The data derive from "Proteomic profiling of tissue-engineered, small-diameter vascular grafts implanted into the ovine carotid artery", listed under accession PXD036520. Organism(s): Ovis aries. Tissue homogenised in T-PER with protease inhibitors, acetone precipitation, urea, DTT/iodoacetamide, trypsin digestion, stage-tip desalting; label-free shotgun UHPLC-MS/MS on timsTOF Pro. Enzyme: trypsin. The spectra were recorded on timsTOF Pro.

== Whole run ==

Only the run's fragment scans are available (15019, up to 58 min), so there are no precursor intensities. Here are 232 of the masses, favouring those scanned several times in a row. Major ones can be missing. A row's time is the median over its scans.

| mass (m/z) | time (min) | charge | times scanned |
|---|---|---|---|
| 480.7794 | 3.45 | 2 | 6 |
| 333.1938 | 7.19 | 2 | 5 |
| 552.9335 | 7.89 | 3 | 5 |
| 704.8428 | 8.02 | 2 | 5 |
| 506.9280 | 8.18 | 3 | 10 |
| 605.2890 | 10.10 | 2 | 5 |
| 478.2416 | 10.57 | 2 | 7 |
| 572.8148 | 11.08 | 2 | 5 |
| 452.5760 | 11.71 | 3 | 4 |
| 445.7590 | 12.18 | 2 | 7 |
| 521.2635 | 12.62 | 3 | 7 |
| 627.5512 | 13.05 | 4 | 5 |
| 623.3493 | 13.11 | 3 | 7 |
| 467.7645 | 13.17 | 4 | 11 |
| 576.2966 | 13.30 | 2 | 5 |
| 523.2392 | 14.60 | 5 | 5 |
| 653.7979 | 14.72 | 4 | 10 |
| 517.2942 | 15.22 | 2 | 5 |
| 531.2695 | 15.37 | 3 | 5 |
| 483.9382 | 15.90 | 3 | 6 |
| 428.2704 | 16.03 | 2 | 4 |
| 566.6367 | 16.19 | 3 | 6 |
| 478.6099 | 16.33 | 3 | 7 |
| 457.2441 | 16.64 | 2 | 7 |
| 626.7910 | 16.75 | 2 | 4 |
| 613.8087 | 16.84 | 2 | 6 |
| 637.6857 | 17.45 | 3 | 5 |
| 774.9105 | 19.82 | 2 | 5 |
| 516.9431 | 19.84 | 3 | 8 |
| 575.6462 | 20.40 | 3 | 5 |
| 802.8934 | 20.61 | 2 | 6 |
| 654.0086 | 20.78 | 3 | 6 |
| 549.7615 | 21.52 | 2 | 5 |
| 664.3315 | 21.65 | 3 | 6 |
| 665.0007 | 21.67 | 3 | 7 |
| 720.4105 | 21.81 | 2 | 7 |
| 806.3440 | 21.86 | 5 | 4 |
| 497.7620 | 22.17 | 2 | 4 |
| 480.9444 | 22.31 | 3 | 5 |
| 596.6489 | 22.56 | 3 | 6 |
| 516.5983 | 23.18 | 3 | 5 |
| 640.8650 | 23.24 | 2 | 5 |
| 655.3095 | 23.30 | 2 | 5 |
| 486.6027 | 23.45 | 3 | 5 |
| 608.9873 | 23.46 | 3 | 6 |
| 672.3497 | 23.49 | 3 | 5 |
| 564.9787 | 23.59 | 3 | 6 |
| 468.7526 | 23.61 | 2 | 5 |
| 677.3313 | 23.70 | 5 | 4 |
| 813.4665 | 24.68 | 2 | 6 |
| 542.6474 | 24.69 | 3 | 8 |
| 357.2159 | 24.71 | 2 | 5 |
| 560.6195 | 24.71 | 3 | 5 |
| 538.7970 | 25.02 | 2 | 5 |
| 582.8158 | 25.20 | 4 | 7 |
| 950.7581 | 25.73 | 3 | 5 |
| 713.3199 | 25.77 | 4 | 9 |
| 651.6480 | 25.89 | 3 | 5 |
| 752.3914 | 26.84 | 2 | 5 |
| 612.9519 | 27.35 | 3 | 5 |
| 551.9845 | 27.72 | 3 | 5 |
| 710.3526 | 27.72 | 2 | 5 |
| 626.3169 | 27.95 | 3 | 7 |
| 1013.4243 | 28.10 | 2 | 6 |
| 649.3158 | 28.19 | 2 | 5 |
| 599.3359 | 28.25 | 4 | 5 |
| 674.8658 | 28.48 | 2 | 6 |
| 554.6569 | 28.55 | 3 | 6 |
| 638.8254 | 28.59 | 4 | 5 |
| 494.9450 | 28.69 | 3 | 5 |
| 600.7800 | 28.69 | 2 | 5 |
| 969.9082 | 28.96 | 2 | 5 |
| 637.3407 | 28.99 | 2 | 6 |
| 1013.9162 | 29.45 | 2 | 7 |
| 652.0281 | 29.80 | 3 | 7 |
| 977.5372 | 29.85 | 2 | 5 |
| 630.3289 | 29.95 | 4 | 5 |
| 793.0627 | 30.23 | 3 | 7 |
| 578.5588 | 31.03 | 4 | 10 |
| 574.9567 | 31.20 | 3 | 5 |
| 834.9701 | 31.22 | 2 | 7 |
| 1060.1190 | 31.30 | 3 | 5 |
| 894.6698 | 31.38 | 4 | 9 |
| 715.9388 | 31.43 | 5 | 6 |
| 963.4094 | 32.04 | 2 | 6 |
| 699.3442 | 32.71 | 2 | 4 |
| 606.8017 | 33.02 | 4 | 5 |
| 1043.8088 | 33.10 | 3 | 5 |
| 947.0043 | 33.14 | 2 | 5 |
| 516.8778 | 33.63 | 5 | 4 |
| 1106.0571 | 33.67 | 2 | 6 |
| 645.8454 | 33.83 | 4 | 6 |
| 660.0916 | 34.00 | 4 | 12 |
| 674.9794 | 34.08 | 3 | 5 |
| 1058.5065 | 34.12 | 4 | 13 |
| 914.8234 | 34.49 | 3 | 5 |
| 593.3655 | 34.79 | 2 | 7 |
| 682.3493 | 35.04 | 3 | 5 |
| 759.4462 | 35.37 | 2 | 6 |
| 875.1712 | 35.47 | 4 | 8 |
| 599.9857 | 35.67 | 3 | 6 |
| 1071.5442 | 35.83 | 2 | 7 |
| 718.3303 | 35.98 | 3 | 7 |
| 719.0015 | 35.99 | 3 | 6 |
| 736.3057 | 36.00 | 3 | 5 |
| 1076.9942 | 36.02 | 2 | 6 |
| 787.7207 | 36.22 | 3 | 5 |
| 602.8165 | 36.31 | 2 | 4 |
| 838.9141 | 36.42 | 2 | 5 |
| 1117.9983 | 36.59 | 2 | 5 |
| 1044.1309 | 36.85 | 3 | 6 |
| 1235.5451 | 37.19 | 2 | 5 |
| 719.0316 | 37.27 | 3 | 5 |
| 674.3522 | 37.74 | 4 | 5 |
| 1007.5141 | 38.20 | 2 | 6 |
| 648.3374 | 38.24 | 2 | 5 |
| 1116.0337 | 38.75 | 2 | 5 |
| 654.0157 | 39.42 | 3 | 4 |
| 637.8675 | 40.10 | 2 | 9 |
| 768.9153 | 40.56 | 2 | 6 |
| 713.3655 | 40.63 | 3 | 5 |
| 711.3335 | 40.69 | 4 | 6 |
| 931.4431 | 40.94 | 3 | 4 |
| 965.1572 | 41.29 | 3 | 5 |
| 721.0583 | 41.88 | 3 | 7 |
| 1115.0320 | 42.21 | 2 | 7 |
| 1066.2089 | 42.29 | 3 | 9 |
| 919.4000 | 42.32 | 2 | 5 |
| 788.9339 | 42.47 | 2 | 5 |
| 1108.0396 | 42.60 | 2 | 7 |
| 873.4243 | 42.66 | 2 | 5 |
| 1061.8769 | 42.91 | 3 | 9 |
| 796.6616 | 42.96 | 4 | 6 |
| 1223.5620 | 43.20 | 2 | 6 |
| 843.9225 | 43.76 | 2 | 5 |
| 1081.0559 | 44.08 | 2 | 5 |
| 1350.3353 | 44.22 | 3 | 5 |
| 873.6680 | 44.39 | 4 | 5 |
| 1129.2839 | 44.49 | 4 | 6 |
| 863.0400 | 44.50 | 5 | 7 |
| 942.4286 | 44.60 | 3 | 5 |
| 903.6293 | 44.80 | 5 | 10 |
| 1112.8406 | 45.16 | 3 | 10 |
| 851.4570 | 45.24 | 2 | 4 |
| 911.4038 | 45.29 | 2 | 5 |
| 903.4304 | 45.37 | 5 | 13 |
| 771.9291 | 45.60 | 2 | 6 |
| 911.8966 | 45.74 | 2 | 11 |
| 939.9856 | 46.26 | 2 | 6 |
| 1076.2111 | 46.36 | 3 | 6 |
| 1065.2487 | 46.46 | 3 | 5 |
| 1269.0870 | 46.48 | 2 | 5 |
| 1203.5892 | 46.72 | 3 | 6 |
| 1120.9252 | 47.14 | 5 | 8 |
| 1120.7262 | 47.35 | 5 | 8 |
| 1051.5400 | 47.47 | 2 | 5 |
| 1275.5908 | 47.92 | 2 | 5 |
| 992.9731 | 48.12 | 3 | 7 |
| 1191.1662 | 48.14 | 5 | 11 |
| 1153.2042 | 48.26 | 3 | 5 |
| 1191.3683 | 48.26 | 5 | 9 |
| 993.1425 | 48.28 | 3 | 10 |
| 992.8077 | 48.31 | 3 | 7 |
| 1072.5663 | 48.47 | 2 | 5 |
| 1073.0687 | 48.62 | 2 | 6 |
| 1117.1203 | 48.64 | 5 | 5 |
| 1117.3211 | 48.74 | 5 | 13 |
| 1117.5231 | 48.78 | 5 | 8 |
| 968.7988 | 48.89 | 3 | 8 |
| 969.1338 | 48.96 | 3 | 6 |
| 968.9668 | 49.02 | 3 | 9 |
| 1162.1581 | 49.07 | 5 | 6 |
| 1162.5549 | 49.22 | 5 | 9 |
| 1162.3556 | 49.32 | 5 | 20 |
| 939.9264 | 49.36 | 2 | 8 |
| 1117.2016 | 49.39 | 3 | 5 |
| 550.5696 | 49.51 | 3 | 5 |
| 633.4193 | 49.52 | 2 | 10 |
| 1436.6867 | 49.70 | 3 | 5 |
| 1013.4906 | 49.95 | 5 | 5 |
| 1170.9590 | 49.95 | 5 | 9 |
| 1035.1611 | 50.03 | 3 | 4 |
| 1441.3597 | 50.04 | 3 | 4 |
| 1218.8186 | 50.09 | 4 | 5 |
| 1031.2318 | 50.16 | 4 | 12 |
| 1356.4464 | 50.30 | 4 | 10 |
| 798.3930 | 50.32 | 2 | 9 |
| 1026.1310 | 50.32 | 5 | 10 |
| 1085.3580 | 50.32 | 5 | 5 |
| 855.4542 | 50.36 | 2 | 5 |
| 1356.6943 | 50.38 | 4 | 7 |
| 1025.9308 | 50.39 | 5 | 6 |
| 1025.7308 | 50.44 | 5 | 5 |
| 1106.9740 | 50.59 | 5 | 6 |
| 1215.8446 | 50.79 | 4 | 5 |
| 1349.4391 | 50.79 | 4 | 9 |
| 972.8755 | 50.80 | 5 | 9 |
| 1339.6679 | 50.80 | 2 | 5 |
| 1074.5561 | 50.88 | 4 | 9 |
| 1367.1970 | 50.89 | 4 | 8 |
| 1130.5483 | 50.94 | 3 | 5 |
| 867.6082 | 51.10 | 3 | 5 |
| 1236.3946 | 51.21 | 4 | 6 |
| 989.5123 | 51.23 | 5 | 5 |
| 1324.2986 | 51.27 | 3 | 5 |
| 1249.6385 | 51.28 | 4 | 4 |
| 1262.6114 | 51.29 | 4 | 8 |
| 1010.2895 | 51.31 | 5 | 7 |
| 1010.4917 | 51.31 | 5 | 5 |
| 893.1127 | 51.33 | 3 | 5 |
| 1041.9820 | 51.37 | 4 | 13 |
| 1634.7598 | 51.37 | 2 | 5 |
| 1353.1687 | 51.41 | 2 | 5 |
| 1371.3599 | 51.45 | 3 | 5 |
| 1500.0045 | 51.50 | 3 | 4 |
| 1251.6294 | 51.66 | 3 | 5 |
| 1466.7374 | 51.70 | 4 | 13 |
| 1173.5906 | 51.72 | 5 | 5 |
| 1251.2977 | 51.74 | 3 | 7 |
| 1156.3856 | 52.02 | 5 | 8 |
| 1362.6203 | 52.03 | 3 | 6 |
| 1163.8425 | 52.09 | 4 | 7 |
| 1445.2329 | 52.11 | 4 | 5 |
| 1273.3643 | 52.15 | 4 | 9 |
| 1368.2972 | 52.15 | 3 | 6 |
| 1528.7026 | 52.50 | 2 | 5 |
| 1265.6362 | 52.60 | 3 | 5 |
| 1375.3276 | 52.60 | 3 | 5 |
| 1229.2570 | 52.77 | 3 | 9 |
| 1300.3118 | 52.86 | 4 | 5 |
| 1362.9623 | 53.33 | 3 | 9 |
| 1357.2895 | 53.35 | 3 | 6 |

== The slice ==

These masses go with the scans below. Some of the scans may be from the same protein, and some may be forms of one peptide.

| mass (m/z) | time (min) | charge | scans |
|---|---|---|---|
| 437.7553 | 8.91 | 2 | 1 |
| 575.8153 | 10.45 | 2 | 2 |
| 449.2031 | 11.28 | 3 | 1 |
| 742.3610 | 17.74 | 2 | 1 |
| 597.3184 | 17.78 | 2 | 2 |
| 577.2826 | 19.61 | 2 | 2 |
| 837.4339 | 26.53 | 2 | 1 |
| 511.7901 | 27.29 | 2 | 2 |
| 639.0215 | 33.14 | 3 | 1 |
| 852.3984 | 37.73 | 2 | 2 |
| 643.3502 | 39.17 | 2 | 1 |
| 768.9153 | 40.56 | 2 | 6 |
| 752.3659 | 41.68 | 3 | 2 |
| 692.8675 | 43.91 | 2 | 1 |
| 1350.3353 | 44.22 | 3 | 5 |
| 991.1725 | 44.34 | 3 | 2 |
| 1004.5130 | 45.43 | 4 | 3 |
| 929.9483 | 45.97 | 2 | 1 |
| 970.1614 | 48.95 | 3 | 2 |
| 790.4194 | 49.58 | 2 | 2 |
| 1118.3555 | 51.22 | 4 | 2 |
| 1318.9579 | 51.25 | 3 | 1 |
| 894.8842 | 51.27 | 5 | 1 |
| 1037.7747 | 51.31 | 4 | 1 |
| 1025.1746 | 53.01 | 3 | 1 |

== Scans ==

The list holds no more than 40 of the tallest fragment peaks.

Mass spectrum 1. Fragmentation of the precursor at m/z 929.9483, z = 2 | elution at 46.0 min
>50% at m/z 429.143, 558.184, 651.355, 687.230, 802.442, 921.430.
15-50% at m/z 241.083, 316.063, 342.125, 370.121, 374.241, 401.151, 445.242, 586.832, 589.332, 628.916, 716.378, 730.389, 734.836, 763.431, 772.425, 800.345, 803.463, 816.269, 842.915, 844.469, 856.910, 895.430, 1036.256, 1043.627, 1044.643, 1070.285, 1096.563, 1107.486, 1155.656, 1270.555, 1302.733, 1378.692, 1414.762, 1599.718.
Peptide call: C(pyrocam)GDLEEELKNVTNNLK
P(correct): 0.70
Other possibilities: nothing close
Source protein: Tropomyosin 4 (TPM4, A0AC11C3M0), if the peptide is right
Matched peaks: 374.241 is y3 | 589.332 is y5 | 802.442 is y7 | 1043.627 is y9 | 586.832 is y10^2 | 651.355 is y11^2 | 772.425 is y13^2 | 316.063 is b3 | 429.143 is b4 | 558.184 is b5 | 687.230 is b6 | 816.269 is b7 | 1270.555 is b11 | 1599.718 is b14 | 800.345 is b14^2 | 856.910 is b15^2 | 1155.656 is y10-NH3 | 401.151 is a4 | 921.430 is precursor-NH3^2

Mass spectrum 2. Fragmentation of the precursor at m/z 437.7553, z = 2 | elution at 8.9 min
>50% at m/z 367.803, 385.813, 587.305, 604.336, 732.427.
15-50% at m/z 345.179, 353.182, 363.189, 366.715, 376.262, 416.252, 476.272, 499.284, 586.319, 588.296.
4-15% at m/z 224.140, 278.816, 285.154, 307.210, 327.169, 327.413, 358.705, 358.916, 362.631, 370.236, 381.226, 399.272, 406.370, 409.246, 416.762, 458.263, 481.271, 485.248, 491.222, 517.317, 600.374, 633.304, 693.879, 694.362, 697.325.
Peptide call: (carb)-VKQIESK
P(correct): 0.85
Other possibilities: nothing close
Source protein: Thioredoxin (TXN, P50413)
Matched peaks: 363.189 is y3 | 476.272 is y4 | 604.336 is y5 | 732.427 is y6 | 366.715 is y6^2 | 345.179 is y3-H2O | 458.263 is y4-H2O | 586.319 is y5-H2O | 587.305 is y5-NH3 | 381.226 is b3-H2O

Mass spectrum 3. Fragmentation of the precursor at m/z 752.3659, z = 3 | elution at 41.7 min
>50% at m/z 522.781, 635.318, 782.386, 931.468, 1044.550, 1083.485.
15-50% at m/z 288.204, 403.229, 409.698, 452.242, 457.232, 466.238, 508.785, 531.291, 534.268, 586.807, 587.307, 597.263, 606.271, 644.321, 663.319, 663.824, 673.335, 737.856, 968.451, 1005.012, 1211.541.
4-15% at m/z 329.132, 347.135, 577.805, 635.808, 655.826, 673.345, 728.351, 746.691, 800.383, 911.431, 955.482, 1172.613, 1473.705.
Peptide call: C(cam)SVIRDSLLQDGEFTMDLR
P(correct): 0.99
Other possibilities: nothing close
Source protein: Uncharacterized protein (PFN1, A0AC11CUQ5)
Matched peaks: 288.204 is y2 | 403.229 is y3 | 534.268 is y4 | 635.318 is y5 | 782.386 is y6 | 911.431 is y7 | 968.451 is y8 | 1083.485 is y9 | 1211.541 is y10 | 606.271 is y10^2 | 347.135 is b3 | 409.698 is b7^2 | 931.468 is b8 | 466.238 is b8^2 | 1044.550 is b9 | 522.781 is b9^2 | 1172.613 is b10 | 586.807 is b10^2 | 644.321 is b11^2 | 1473.705 is b13 | 597.263 is y10-H2O^2 | 329.132 is b3-H2O | 800.383 is b7-H2O | 457.232 is b8-H2O^2 | 577.805 is b10-H2O^2 | 635.808 is b11-NH3^2 | 663.824 is b12-H2O^2 | 728.351 is b13-H2O^2 | 746.691 is precursor-NH3^3 | 587.307 is b10^2+i

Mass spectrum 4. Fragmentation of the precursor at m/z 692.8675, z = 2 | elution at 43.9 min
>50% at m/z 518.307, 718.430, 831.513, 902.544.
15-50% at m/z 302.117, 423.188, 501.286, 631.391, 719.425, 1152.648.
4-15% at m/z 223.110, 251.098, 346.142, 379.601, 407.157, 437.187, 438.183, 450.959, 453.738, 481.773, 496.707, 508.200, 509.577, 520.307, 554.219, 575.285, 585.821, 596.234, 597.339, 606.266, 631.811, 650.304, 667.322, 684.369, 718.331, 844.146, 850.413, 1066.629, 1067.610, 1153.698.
Peptide call: MTSYALSIPFVR
P(correct): 0.99
Other possibilities: nothing close
Source protein: Trifunctional enzyme subunit alpha, mitochondrial (HADHA, B6UV59)
Matched peaks: 518.307 is y4 | 631.391 is y5 | 718.430 is y6 | 831.513 is y7 | 902.544 is y8 | 1152.648 is y10 | 554.219 is b5 | 667.322 is b6 | 501.286 is y4-NH3 | 302.117 is b3-H2O | 684.369 is precursor-NH3^2 | 423.188 is internal TSYA

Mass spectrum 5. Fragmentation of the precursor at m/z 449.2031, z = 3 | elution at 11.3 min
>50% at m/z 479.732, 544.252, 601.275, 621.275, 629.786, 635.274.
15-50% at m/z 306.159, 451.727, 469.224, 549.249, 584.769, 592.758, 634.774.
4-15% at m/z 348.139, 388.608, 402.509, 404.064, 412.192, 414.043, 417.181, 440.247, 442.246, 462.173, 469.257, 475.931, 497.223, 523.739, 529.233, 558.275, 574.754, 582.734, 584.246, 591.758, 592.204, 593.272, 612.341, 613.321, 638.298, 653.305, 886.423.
Peptide call: SGNEGREFYMR
P(correct): 0.99
Other possibilities: nothing close
Source protein: Fibulin-5 (JEQ12_007989, A0A6P3TB39)
Matched peaks: 306.159 is y2 | 469.224 is y3 | 479.732 is y7^2 | 544.252 is y8^2 | 629.786 is y10^2 | 601.275 is b6 | 592.758 is y9-NH3^2 | 621.275 is y10-NH3^2 | 584.246 is b6-NH3

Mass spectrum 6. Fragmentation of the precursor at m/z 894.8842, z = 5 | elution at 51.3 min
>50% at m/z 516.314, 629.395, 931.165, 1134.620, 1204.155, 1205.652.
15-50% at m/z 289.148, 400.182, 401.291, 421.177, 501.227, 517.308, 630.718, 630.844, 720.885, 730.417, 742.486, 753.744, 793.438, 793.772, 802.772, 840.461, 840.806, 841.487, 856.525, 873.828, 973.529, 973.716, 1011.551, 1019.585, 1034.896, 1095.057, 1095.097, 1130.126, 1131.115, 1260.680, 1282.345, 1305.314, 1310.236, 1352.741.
Peptide call: ALPQHLKPFETLLSQNKGGQAFIVGDQISFADYNLLDLLR
P(correct): 0.90
Other possibilities: nothing close
Source protein: Uncharacterized protein (LOC105607169, A0AC11EII5)
Matched peaks: 401.291 is y3 | 516.314 is y4 | 629.395 is y5 | 742.486 is y6 | 856.525 is y7 | 1019.585 is y8 | 1134.620 is y9 | 1205.652 is y10 | 1352.741 is y11 | 973.529 is b17^2 | 1130.126 is b21^2 | 753.744 is b21^3 | 802.772 is b22^3 | 840.461 is b23^3 | 400.182 is internal VGDQ

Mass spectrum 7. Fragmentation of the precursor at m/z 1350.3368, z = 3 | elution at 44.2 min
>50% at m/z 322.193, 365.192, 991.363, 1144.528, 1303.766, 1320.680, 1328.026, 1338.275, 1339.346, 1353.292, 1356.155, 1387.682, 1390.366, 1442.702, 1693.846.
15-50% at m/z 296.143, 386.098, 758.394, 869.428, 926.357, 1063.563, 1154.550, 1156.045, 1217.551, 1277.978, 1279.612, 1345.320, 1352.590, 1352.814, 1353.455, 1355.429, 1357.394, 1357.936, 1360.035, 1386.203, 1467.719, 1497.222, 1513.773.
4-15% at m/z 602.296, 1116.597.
Peptide call: YGGQPVPNFPSKLQVEPAVDTSGIQC(cam)YGPGIEGQGVFR
P(correct): 0.60
Other possibilities: nothing close
Source protein: Calponin-homology (CH) domain-containing protein (JEQ12_020190, A0A6P7DLX7), if the peptide is right
Matched peaks: 322.193 is y2 | 1116.597 is y11 | 869.428 is y16^2 | 1154.550 is y22^2 | 602.296 is b6 | 1144.528 is b11 | 1513.773 is b14 | 1693.846 is b32^2

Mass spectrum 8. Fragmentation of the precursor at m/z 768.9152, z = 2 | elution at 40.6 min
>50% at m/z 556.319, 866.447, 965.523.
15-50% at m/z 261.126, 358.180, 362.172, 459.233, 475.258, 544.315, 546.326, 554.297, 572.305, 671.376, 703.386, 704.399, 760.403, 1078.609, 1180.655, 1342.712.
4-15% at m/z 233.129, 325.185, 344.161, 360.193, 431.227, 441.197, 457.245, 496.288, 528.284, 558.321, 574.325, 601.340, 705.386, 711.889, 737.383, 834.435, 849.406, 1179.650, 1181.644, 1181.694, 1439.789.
Peptide call: PPYTIVYFPVQGR
P(correct): 0.99
Other possibilities: nothing close
Source protein: Uncharacterized protein (LOC105607169, A0AC11EII5)
Matched peaks: 360.193 is y3 | 556.319 is y5 | 703.386 is y6 | 866.447 is y7 | 965.523 is y8 | 1078.609 is y9 | 1179.650 is y10 | 1342.712 is y11 | 1439.789 is y12 | 358.180 is b3 | 459.233 is b4 | 572.305 is b5 | 671.376 is b6 | 834.435 is b7 | 554.297 is b5-H2O | 431.227 is a4 | 544.315 is a5 | 760.403 is precursor-NH3^2 | 325.185 is internal PVQ | 344.161 is internal PYT-H2O | 362.172 is internal PYT | 475.258 is internal PYTI | 574.325 is internal PYTIV | 737.383 is internal PYTIVY

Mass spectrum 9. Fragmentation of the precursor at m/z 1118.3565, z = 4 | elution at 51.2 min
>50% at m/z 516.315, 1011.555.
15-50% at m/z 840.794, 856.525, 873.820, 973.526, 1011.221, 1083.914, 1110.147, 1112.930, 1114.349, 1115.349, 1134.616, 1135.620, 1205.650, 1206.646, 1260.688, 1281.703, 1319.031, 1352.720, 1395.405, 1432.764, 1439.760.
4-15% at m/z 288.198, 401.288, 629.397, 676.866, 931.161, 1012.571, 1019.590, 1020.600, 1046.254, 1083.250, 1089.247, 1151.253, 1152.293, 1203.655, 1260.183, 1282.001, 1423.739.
Same neutral mass as scan 6, in a different charge state and at about the same time. Shared peaks include that scan's y3, y4, y5, y7, y8, y9, y10 and y11.
Peptide call: ALPQHLKPFETLLSQNKGGQAFIVGDQISFADYNLLDLLR
P(correct): 0.90
Other possibilities: nothing close
Source protein: Uncharacterized protein (LOC105607169, A0AC11EII5)
Matched peaks: 288.198 is y2 | 401.288 is y3 | 516.315 is y4 | 629.397 is y5 | 856.525 is y7 | 1019.590 is y8 | 1134.616 is y9 | 1205.650 is y10 | 1352.720 is y11 | 676.866 is y11^2 | 1439.760 is y12 | 1203.655 is b22^2 | 1260.183 is b23^2 | 973.526 is b27^3 | 1011.221 is b28^3 | 1089.247 is b30^3 | 1112.930 is b31^3 | 1319.031 is b36^3 | 1432.764 is b39^3 | 1011.555 is b28^3+i | 1020.600 is y8+i | 1135.620 is y9+i | 1206.646 is y10+i | 1260.688 is b23^2+i

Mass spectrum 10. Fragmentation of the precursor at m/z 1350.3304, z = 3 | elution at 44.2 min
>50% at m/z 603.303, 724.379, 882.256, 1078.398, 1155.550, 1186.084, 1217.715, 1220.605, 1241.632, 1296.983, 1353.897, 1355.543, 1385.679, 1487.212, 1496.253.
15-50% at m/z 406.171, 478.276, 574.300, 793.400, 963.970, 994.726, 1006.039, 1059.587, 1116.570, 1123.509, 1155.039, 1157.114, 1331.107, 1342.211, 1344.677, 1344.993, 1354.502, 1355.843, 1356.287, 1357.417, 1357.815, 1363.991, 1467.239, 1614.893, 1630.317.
Peptide call: YGGQPVPNFPSKLQVEPAVDTSGIQC(cam)YGPGIEGQGVFR
P(correct): 0.60
Other possibilities: nothing close
Source protein: Calponin-homology (CH) domain-containing protein (JEQ12_020190, A0A6P7DLX7), if the peptide is right
Matched peaks: 478.276 is y4 | 1116.570 is y11 | 406.171 is b4 | 1241.632 is b24^2 | 1385.679 is b26^2 | 1487.212 is b28-NH3^2

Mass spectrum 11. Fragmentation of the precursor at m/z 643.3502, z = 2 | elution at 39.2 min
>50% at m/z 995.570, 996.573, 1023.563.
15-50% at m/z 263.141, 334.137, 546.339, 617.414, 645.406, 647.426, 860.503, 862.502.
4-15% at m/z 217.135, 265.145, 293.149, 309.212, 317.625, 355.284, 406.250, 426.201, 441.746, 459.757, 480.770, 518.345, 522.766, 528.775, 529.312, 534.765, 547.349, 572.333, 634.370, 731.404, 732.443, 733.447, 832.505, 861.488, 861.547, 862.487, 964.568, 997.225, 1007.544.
Peptide call: LRIYVSQYPF
P(correct): 0.99
Other possibilities: nothing close
Source protein: Fibulin-5 (JEQ12_007989, A0A6P3TB39)
Matched peaks: 263.141 is y2 | 426.201 is y3 | 546.339 is b4 | 645.406 is b5 | 732.443 is b6 | 860.503 is b7 | 1023.563 is b8 | 529.312 is b4-NH3 | 355.284 is a3 | 518.345 is a4 | 617.414 is a5 | 832.505 is a7 | 995.570 is a8 | 996.573 is a8+i

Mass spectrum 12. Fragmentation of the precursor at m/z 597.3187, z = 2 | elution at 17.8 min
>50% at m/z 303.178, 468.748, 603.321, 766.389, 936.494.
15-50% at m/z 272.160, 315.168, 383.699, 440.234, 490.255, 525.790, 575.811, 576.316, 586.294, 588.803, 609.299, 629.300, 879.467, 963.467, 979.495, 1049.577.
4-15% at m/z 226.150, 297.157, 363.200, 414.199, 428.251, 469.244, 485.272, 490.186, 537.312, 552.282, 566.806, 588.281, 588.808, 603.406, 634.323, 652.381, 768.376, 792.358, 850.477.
Peptide call: unassigned

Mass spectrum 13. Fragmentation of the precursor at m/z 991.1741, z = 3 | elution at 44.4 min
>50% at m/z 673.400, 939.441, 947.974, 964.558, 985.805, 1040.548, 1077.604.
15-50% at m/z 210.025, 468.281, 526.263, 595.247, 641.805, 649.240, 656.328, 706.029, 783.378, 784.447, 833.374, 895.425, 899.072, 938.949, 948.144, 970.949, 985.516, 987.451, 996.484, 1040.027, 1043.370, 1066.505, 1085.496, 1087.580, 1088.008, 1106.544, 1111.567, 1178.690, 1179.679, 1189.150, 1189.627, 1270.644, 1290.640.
Peptide call: ASC(cam)LYGQLPKFQDGDLTLYQSNAILR
P(correct): 0.60
Other possibilities: nothing close
Source protein: Uncharacterized protein (LOC105607169, A0AC11EII5), if the peptide is right
Matched peaks: 673.400 is y6 | 1077.604 is y9 | 1040.027 is y18^2 | 1189.150 is y21^2 | 1270.644 is y22^2 | 595.247 is b5 | 783.378 is b14^2 | 1087.580 is y19-H2O^2 | 938.949 is b17-H2O^2 | 939.441 is b17-NH3^2

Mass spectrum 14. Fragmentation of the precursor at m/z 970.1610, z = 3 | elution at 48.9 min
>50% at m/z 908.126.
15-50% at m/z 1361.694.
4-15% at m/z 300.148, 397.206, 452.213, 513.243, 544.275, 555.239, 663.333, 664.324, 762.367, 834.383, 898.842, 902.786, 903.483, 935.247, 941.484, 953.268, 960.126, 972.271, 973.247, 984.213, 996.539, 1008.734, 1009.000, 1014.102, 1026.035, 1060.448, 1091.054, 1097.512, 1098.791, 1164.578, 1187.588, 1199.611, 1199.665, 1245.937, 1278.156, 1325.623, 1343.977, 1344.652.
Peptide call: SVPADIFQMQATTRYPGAYYIFQIK
P(correct): 0.60
Other possibilities: nothing close
Source protein: Fibulin-5 (JEQ12_007989, A0A6P3TB39), if the peptide is right
Matched peaks: 1199.665 is y10 | 1026.035 is y17^2 | 1361.694 is y23^2 | 908.126 is y23^3 | 1187.588 is b21^2 | 452.213 is b5-H2O

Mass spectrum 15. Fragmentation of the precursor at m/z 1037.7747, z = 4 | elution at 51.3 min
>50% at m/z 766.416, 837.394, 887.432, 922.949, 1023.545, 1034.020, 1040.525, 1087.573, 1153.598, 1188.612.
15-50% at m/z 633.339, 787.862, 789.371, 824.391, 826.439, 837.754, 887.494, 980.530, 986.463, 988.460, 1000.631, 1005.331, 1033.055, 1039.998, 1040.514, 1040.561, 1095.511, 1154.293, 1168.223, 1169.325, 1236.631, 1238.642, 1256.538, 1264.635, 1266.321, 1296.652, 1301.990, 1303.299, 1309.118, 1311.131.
Peptide call: MLLADQDQSWKEEVVAMQSWLQGPLKASC(cam)LYGQLPK
P(correct): 0.90
Other possibilities: nothing close
Source protein: Uncharacterized protein (LOC105607169, A0AC11EII5)
Matched peaks: 766.416 is y14^2 | 1023.545 is y18^2 | 1087.573 is y19^2 | 1188.612 is y21^2 | 1301.990 is y34^3 | 787.862 is b13^2 | 837.394 is b14^2 | 1095.511 is b19^2 | 1309.118 is b22^2

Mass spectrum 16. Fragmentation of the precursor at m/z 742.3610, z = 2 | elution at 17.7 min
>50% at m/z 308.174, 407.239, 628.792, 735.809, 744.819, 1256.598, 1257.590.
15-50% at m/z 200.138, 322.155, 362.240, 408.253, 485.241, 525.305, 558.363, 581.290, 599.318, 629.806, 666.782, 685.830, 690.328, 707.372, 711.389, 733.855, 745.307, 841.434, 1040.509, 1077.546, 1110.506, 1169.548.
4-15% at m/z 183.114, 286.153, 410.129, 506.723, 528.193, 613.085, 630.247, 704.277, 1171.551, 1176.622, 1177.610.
Peptide call: NISEAEEWYKSK
P(correct): 0.99
Other possibilities: nothing close
Source protein: Desmin (DES, A0AC11BPC1)
Matched peaks: 362.240 is y3 | 525.305 is y4 | 711.389 is y5 | 485.241 is y7^2 | 1040.509 is y8 | 1169.548 is y9 | 1256.598 is y10 | 628.792 is y10^2 | 200.138 is a2 | 733.855 is precursor-NH3^2

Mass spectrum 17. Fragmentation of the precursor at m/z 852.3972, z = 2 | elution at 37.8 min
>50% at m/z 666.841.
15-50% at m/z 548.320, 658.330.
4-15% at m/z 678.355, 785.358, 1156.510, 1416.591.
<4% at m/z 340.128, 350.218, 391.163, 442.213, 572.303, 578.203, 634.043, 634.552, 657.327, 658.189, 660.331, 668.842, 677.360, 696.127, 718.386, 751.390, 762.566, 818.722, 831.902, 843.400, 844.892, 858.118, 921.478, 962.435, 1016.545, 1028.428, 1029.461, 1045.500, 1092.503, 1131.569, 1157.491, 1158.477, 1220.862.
Peptide call: C(pyrocam)IDPIRC(cam)EEPYLR
P(correct): 0.30
Other possibilities: nothing close
Source protein: Fibulin-5 (JEQ12_007989, A0A6P3TB39), if the peptide is right
Matched peaks: 548.320 is y4 | 677.360 is y5 | 666.841 is y10^2 | 1416.591 is b11 | 660.331 is y5-NH3 | 658.330 is y10-NH3^2 | 843.400 is precursor-H2O^2 | 785.358 is internal PIRC(cam)EE

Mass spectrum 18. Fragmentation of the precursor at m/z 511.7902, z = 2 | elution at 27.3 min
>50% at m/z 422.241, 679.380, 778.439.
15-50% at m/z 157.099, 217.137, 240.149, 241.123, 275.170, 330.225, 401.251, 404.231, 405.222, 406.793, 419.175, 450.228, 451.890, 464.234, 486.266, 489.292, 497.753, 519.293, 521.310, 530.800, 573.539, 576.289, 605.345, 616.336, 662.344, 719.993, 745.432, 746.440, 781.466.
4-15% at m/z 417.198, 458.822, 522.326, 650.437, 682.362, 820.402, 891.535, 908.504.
Peptide call: MLVGTVFQK
P(correct): 0.99
Other possibilities: nothing close
Source protein: Paraoxonase 1 (PON1, A0AC11C892)
Matched peaks: 275.170 is y2 | 422.241 is y3 | 521.310 is y4 | 679.380 is y6 | 891.535 is y8 | 404.231 is y3-H2O | 217.137 is a2

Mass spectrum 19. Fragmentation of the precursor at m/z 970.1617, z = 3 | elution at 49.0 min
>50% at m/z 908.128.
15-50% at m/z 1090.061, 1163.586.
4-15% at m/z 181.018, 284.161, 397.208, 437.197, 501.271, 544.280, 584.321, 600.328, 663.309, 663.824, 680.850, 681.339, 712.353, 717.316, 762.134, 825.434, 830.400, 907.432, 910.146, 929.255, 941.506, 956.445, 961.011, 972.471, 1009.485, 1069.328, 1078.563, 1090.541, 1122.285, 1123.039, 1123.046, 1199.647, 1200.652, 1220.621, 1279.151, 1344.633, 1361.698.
Peptide call: SVPADIFQMQATTRYPGAYYIFQIK
P(correct): 0.60
Other possibilities: nothing close
Source protein: Fibulin-5 (JEQ12_007989, A0A6P3TB39), if the peptide is right
Matched peaks: 1199.647 is y10 | 600.328 is y10^2 | 1090.061 is y18^2 | 1163.586 is y19^2 | 1361.698 is y23^2 | 908.128 is y23^3 | 284.161 is b3 | 397.208 is internal PADI | 544.280 is internal PADIF | 1200.652 is y10+i

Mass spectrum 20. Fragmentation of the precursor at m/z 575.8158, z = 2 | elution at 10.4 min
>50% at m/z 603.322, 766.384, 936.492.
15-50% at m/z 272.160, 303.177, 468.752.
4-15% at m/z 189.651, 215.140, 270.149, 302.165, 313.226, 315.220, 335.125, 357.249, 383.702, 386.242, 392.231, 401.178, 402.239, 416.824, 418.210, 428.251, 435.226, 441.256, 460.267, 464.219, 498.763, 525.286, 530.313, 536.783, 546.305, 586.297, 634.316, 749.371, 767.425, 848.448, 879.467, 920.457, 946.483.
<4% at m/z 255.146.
Peptide call: TLGLYGKDQR
P(correct): 0.99
Other possibilities: nothing close
Source protein: Uncharacterized protein (LOC105607169, A0AC11EII5)
Matched peaks: 303.177 is y2 | 418.210 is y3 | 546.305 is y4 | 603.322 is y5 | 302.165 is y5^2 | 766.384 is y6 | 383.702 is y6^2 | 879.467 is y7 | 936.492 is y8 | 468.752 is y8^2 | 525.286 is y9^2 | 215.140 is b2 | 272.160 is b3 | 848.448 is b8 | 401.178 is y3-NH3 | 586.297 is y5-NH3 | 749.371 is y6-NH3

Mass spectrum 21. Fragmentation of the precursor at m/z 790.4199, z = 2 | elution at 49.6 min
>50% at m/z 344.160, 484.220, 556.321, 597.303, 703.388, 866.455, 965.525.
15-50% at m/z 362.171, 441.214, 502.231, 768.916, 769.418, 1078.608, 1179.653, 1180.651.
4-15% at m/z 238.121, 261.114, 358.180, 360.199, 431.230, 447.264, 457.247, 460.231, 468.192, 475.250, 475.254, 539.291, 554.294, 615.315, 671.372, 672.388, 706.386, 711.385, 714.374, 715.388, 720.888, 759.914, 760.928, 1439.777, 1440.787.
Against scan 8, the neutral mass is about 43.01 Da heavier. Recurring here: scan 8's y3, y5, y6, y7, y8, y9, y10 and y12. Shifted by that mass: that scan's b4 to 502.231, b5 to 615.315, b6 to 714.374.
Peptide call: (carb)-PPYTIVYFPVQGR
P(correct): 0.85
Other possibilities: nothing close
Source protein: Uncharacterized protein (LOC105607169, A0AC11EII5)
Matched peaks: 360.199 is y3 | 556.321 is y5 | 703.388 is y6 | 866.455 is y7 | 965.525 is y8 | 1078.608 is y9 | 1179.653 is y10 | 1439.777 is y12 | 238.121 is b2 | 502.231 is b4 | 615.315 is b5 | 714.374 is b6 | 539.291 is y5-NH3 | 711.385 is y12-H2O^2 | 484.220 is b4-H2O | 597.303 is b5-H2O | 344.160 is internal PYT-H2O | 362.171 is internal PYT | 475.254 is internal PYTI | 1180.651 is y10+i | 1440.787 is y12+i

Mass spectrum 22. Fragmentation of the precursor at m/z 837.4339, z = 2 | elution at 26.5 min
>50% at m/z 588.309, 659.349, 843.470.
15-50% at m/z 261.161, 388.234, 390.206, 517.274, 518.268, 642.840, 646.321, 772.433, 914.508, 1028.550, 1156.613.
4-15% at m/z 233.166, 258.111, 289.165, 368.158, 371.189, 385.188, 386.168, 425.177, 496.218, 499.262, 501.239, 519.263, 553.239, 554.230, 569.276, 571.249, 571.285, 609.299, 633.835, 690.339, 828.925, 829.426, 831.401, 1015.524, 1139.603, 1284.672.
Peptide call: FLEQQNAALAAEVNR
P(correct): 0.99
Other possibilities: nothing close
Source protein: Desmin (DES, A0AC11BPC1)
Matched peaks: 289.165 is y2 | 388.234 is y3 | 517.274 is y4 | 588.309 is y5 | 659.349 is y6 | 772.433 is y7 | 843.470 is y8 | 914.508 is y9 | 1028.550 is y10 | 1156.613 is y11 | 1284.672 is y12 | 642.840 is y12^2 | 261.161 is b2 | 390.206 is b3 | 518.268 is b4 | 646.321 is b5 | 831.401 is b7 | 1015.524 is b9 | 499.262 is y4-H2O | 571.285 is y5-NH3 | 633.835 is y12-H2O^2 | 501.239 is b4-NH3 | 233.166 is a2 | 828.925 is precursor-NH3^2 | 258.111 is internal EQ | 368.158 is internal EQQ-H2O | 386.168 is internal EQQ | 829.426 is precursor-NH3^2+i

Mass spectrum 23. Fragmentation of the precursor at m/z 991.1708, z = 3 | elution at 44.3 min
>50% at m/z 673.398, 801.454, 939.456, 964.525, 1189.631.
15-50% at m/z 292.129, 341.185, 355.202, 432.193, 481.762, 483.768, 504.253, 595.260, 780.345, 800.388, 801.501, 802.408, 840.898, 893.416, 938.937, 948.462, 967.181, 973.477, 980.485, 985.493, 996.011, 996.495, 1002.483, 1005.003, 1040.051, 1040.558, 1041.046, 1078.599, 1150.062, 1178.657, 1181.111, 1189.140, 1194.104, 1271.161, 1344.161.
Peptide call: ASC(cam)LYGQLPKFQDGDLTLYQSNAILR
P(correct): 0.90
Other possibilities: nothing close
Source protein: Uncharacterized protein (LOC105607169, A0AC11EII5)
Matched peaks: 673.398 is y6 | 801.454 is y7 | 964.525 is y8 | 1178.657 is y10 | 1040.051 is y18^2 | 1189.140 is y21^2 | 432.193 is b4 | 595.260 is b5 | 780.345 is b7 | 893.416 is b8 | 840.898 is b15^2 | 1150.062 is b20^2 | 938.937 is b17-H2O^2 | 939.456 is b17-NH3^2 | 985.493 is precursor-NH3^3 | 292.129 is internal YQ | 1040.558 is y18^2+i

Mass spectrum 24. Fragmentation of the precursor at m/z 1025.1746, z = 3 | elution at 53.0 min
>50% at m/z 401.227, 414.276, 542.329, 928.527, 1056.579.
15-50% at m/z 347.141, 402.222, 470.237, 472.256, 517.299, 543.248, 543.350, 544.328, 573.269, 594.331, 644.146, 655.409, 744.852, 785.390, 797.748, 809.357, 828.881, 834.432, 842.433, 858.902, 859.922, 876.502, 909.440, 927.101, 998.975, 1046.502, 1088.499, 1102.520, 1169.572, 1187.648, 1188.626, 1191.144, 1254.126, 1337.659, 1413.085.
Peptide call: (carb)-MLLADQDQSWKEEVVAMQSWLQGPLK
P(correct): 0.40
Other possibilities: nothing close
Source protein: Uncharacterized protein (LOC105607169, A0AC11EII5), if the peptide is right
Matched peaks: 414.276 is y4 | 542.329 is y5 | 655.409 is y6 | 928.527 is y8 | 1056.579 is y9 | 1187.648 is y10 | 401.227 is b3 | 472.256 is b4 | 744.852 is b12^2 | 809.357 is b13^2 | 858.902 is b14^2 | 347.141 is internal MQS | 573.269 is internal WKEE

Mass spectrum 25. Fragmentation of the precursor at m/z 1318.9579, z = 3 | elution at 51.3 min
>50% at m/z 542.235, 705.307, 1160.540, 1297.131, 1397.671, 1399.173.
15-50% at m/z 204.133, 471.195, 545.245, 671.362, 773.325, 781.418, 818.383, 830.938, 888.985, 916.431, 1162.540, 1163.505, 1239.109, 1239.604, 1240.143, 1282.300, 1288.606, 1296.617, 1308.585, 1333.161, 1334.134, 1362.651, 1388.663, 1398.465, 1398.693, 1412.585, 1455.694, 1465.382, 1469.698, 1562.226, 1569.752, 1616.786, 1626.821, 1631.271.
Peptide call: none found

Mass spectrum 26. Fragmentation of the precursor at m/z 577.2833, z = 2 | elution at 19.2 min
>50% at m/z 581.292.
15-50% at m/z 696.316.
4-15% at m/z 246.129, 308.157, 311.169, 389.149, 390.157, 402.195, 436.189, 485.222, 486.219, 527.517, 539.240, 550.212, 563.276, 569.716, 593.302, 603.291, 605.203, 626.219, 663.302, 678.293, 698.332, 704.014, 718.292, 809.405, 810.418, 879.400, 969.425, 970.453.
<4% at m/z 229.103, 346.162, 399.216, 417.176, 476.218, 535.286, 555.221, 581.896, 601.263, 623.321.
Peptide call: AIC(cam)IDPSYSK
P(correct): 0.90
Other possibilities: nothing close
Source protein: Small glutamine rich tetratricopeptide repeat co-chaperone alpha (SGTA, A0AC11CVG3)
Matched peaks: 581.292 is y5 | 696.316 is y6 | 809.405 is y7 | 969.425 is y8 | 485.222 is y8^2 | 563.276 is y5-H2O | 476.218 is y8-H2O^2 | 389.149 is internal C(cam)ID

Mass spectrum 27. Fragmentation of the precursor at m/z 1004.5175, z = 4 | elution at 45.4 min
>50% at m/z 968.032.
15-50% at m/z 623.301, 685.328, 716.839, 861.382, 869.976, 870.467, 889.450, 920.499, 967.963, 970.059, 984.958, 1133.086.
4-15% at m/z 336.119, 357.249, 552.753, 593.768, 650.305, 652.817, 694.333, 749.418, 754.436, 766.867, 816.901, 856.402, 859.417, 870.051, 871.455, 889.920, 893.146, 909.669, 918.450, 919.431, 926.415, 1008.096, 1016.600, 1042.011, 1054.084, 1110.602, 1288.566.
Peptide call: FVPREEGPYEVEVTYDGIPVPGSPFSLEAVPPTKPSK
P(correct): 0.60
Other possibilities: nothing close
Source protein: Calponin-homology (CH) domain-containing protein (JEQ12_020190, A0A6P7DLX7), if the peptide is right
Matched peaks: 754.436 is y7 | 749.418 is y14^2 | 869.976 is y17^2 | 968.032 is y19^2 | 1110.602 is y22^2 | 716.839 is b12^2 | 816.901 is b14^2 | 889.920 is b15-NH3^2 | 336.119 is internal YDG

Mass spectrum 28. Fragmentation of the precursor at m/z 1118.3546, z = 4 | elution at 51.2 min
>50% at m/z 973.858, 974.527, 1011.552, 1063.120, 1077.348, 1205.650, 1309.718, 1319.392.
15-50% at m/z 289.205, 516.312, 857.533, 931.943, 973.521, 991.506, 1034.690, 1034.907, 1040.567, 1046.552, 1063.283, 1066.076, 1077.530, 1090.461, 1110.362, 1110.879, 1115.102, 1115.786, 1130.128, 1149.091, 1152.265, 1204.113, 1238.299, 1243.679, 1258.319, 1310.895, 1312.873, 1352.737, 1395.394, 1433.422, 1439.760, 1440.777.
The same neutral mass as scan 6, in a different charge state and at about the same time. Shared peaks include scan 6's b21^2, y4, y10 and y11.
Peptide call: ALPQHLKPFETLLSQNKGGQAFIVGDQISFADYNLLDLLR
P(correct): 0.60
Other possibilities: nothing close
Source protein: Uncharacterized protein (LOC105607169, A0AC11EII5), if the peptide is right
Matched peaks: 516.312 is y4 | 1205.650 is y10 | 1352.737 is y11 | 1439.760 is y12 | 1130.128 is b21^2 | 1309.718 is b24^2 | 973.521 is b27^3 | 973.858 is b27^3+i

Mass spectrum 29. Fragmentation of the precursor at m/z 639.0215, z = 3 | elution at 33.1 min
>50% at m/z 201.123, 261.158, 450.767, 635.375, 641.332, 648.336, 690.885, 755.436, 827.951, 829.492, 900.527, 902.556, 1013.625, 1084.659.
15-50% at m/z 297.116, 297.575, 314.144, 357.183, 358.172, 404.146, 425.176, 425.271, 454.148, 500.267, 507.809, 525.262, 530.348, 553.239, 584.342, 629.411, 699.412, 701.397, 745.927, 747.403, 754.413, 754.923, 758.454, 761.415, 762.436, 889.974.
Compared with scan 22, the neutral mass is about 241.19 Da heavier. Shared peaks include scan 22's b2. Moved by the same mass: that scan's y2 to 530.348 (y4 here), y3 to 629.411 (y5 here), y4 to 758.454 (y6 here), y5 to 829.492 (y7 here), y6 to 900.527 (y8 here).
Peptide call: FLEQQNAALAAEVNRLK
P(correct): 0.99
Other possibilities: nothing close
Source protein: Desmin (DES, A0AC11BPC1)
Matched peaks: 530.348 is y4 | 629.411 is y5 | 758.454 is y6 | 829.492 is y7 | 900.527 is y8 | 450.767 is y8^2 | 1013.625 is y9 | 1084.659 is y10 | 635.375 is y12^2 | 827.951 is y15^2 | 261.158 is b2 | 690.885 is y13-NH3^2 | 754.413 is y14-H2O^2 | 754.923 is y14-NH3^2 | 314.144 is internal QNA

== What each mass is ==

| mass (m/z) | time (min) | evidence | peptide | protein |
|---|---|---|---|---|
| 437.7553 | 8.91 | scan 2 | (carb)-VKQIESK | TXN |
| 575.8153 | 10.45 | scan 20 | TLGLYGKDQR | Uncharacterized protein (A0AC11EII5) |
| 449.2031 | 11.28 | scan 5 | SGNEGREFYMR | Fibulin-5 (A0A6P3TB39) |
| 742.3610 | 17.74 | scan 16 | NISEAEEWYKSK | DES |
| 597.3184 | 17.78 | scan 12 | unassigned | - |
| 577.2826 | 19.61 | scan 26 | AIC(cam)IDPSYSK | SGTA |
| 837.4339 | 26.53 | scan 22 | FLEQQNAALAAEVNR | DES |
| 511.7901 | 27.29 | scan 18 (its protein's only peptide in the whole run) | MLVGTVFQK | PON1 (rests on one peptide) |
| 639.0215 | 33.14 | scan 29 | FLEQQNAALAAEVNRLK | DES |
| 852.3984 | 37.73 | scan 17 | C(pyrocam)IDPIRC(cam)EEPYLR (only a guess) | Fibulin-5 (A0A6P3TB39), if the peptide is right |
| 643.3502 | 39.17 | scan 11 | LRIYVSQYPF | Fibulin-5 (A0A6P3TB39) |
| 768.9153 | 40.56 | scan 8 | PPYTIVYFPVQGR | Uncharacterized protein (A0AC11EII5) |
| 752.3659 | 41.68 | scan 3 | C(cam)SVIRDSLLQDGEFTMDLR | PFN1 |
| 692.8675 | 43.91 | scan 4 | MTSYALSIPFVR | HADHA |
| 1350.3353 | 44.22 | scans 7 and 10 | YGGQPVPNFPSKLQVEPAVDTSGIQC(cam)YGPGIEGQGVFR (uncertain) | Calponin-homology (CH) domain-containing protein (A0A6P7DLX7), if the peptide is right |
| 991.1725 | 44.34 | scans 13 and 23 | ASC(cam)LYGQLPKFQDGDLTLYQSNAILR | Uncharacterized protein (A0AC11EII5) |
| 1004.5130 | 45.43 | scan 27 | FVPREEGPYEVEVTYDGIPVPGSPFSLEAVPPTKPSK (uncertain) | Calponin-homology (CH) domain-containing protein (A0A6P7DLX7), if the peptide is right |
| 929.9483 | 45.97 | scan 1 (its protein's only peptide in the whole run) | C(pyrocam)GDLEEELKNVTNNLK (uncertain) | TPM4, if the peptide is right (rests on one peptide) |
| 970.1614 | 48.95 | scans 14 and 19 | SVPADIFQMQATTRYPGAYYIFQIK (uncertain) | Fibulin-5 (A0A6P3TB39), if the peptide is right |
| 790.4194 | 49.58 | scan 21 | (carb)-PPYTIVYFPVQGR | Uncharacterized protein (A0AC11EII5) |
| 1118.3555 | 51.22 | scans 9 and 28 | ALPQHLKPFETLLSQNKGGQAFIVGDQISFADYNLLDLLR | Uncharacterized protein (A0AC11EII5) |
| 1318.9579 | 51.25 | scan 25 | unassigned | - |
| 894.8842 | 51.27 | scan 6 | ALPQHLKPFETLLSQNKGGQAFIVGDQISFADYNLLDLLR | Uncharacterized protein (A0AC11EII5) |
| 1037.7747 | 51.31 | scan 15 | MLLADQDQSWKEEVVAMQSWLQGPLKASC(cam)LYGQLPK | Uncharacterized protein (A0AC11EII5) |
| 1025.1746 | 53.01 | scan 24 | (carb)-MLLADQDQSWKEEVVAMQSWLQGPLK (only a guess) | Uncharacterized protein (A0AC11EII5), if the peptide is right |

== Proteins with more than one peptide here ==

- Scans 5 and 11: 2 peptides of Fibulin-5 (JEQ12_007989, A0A6P3TB39). These scans cover residues 398-408 and 452-461 of its 461 residues. Scans 14, 17 and 19 may belong here too.
- Scans 6, 8, 9, 15, 20, 21 and 23: 5 peptides of Uncharacterized protein (LOC105607169, A0AC11EII5). These scans cover residues 55-67, 73-124, 129-138 and 175-214 of its 263 residues. Scans 13, 24 and 28 may belong here too.
- Scans 16, 22 and 29: 3 peptides of Desmin (DES, A0AC11BPC1). These scans cover residues 128-144 and 288-299 of its 470 residues.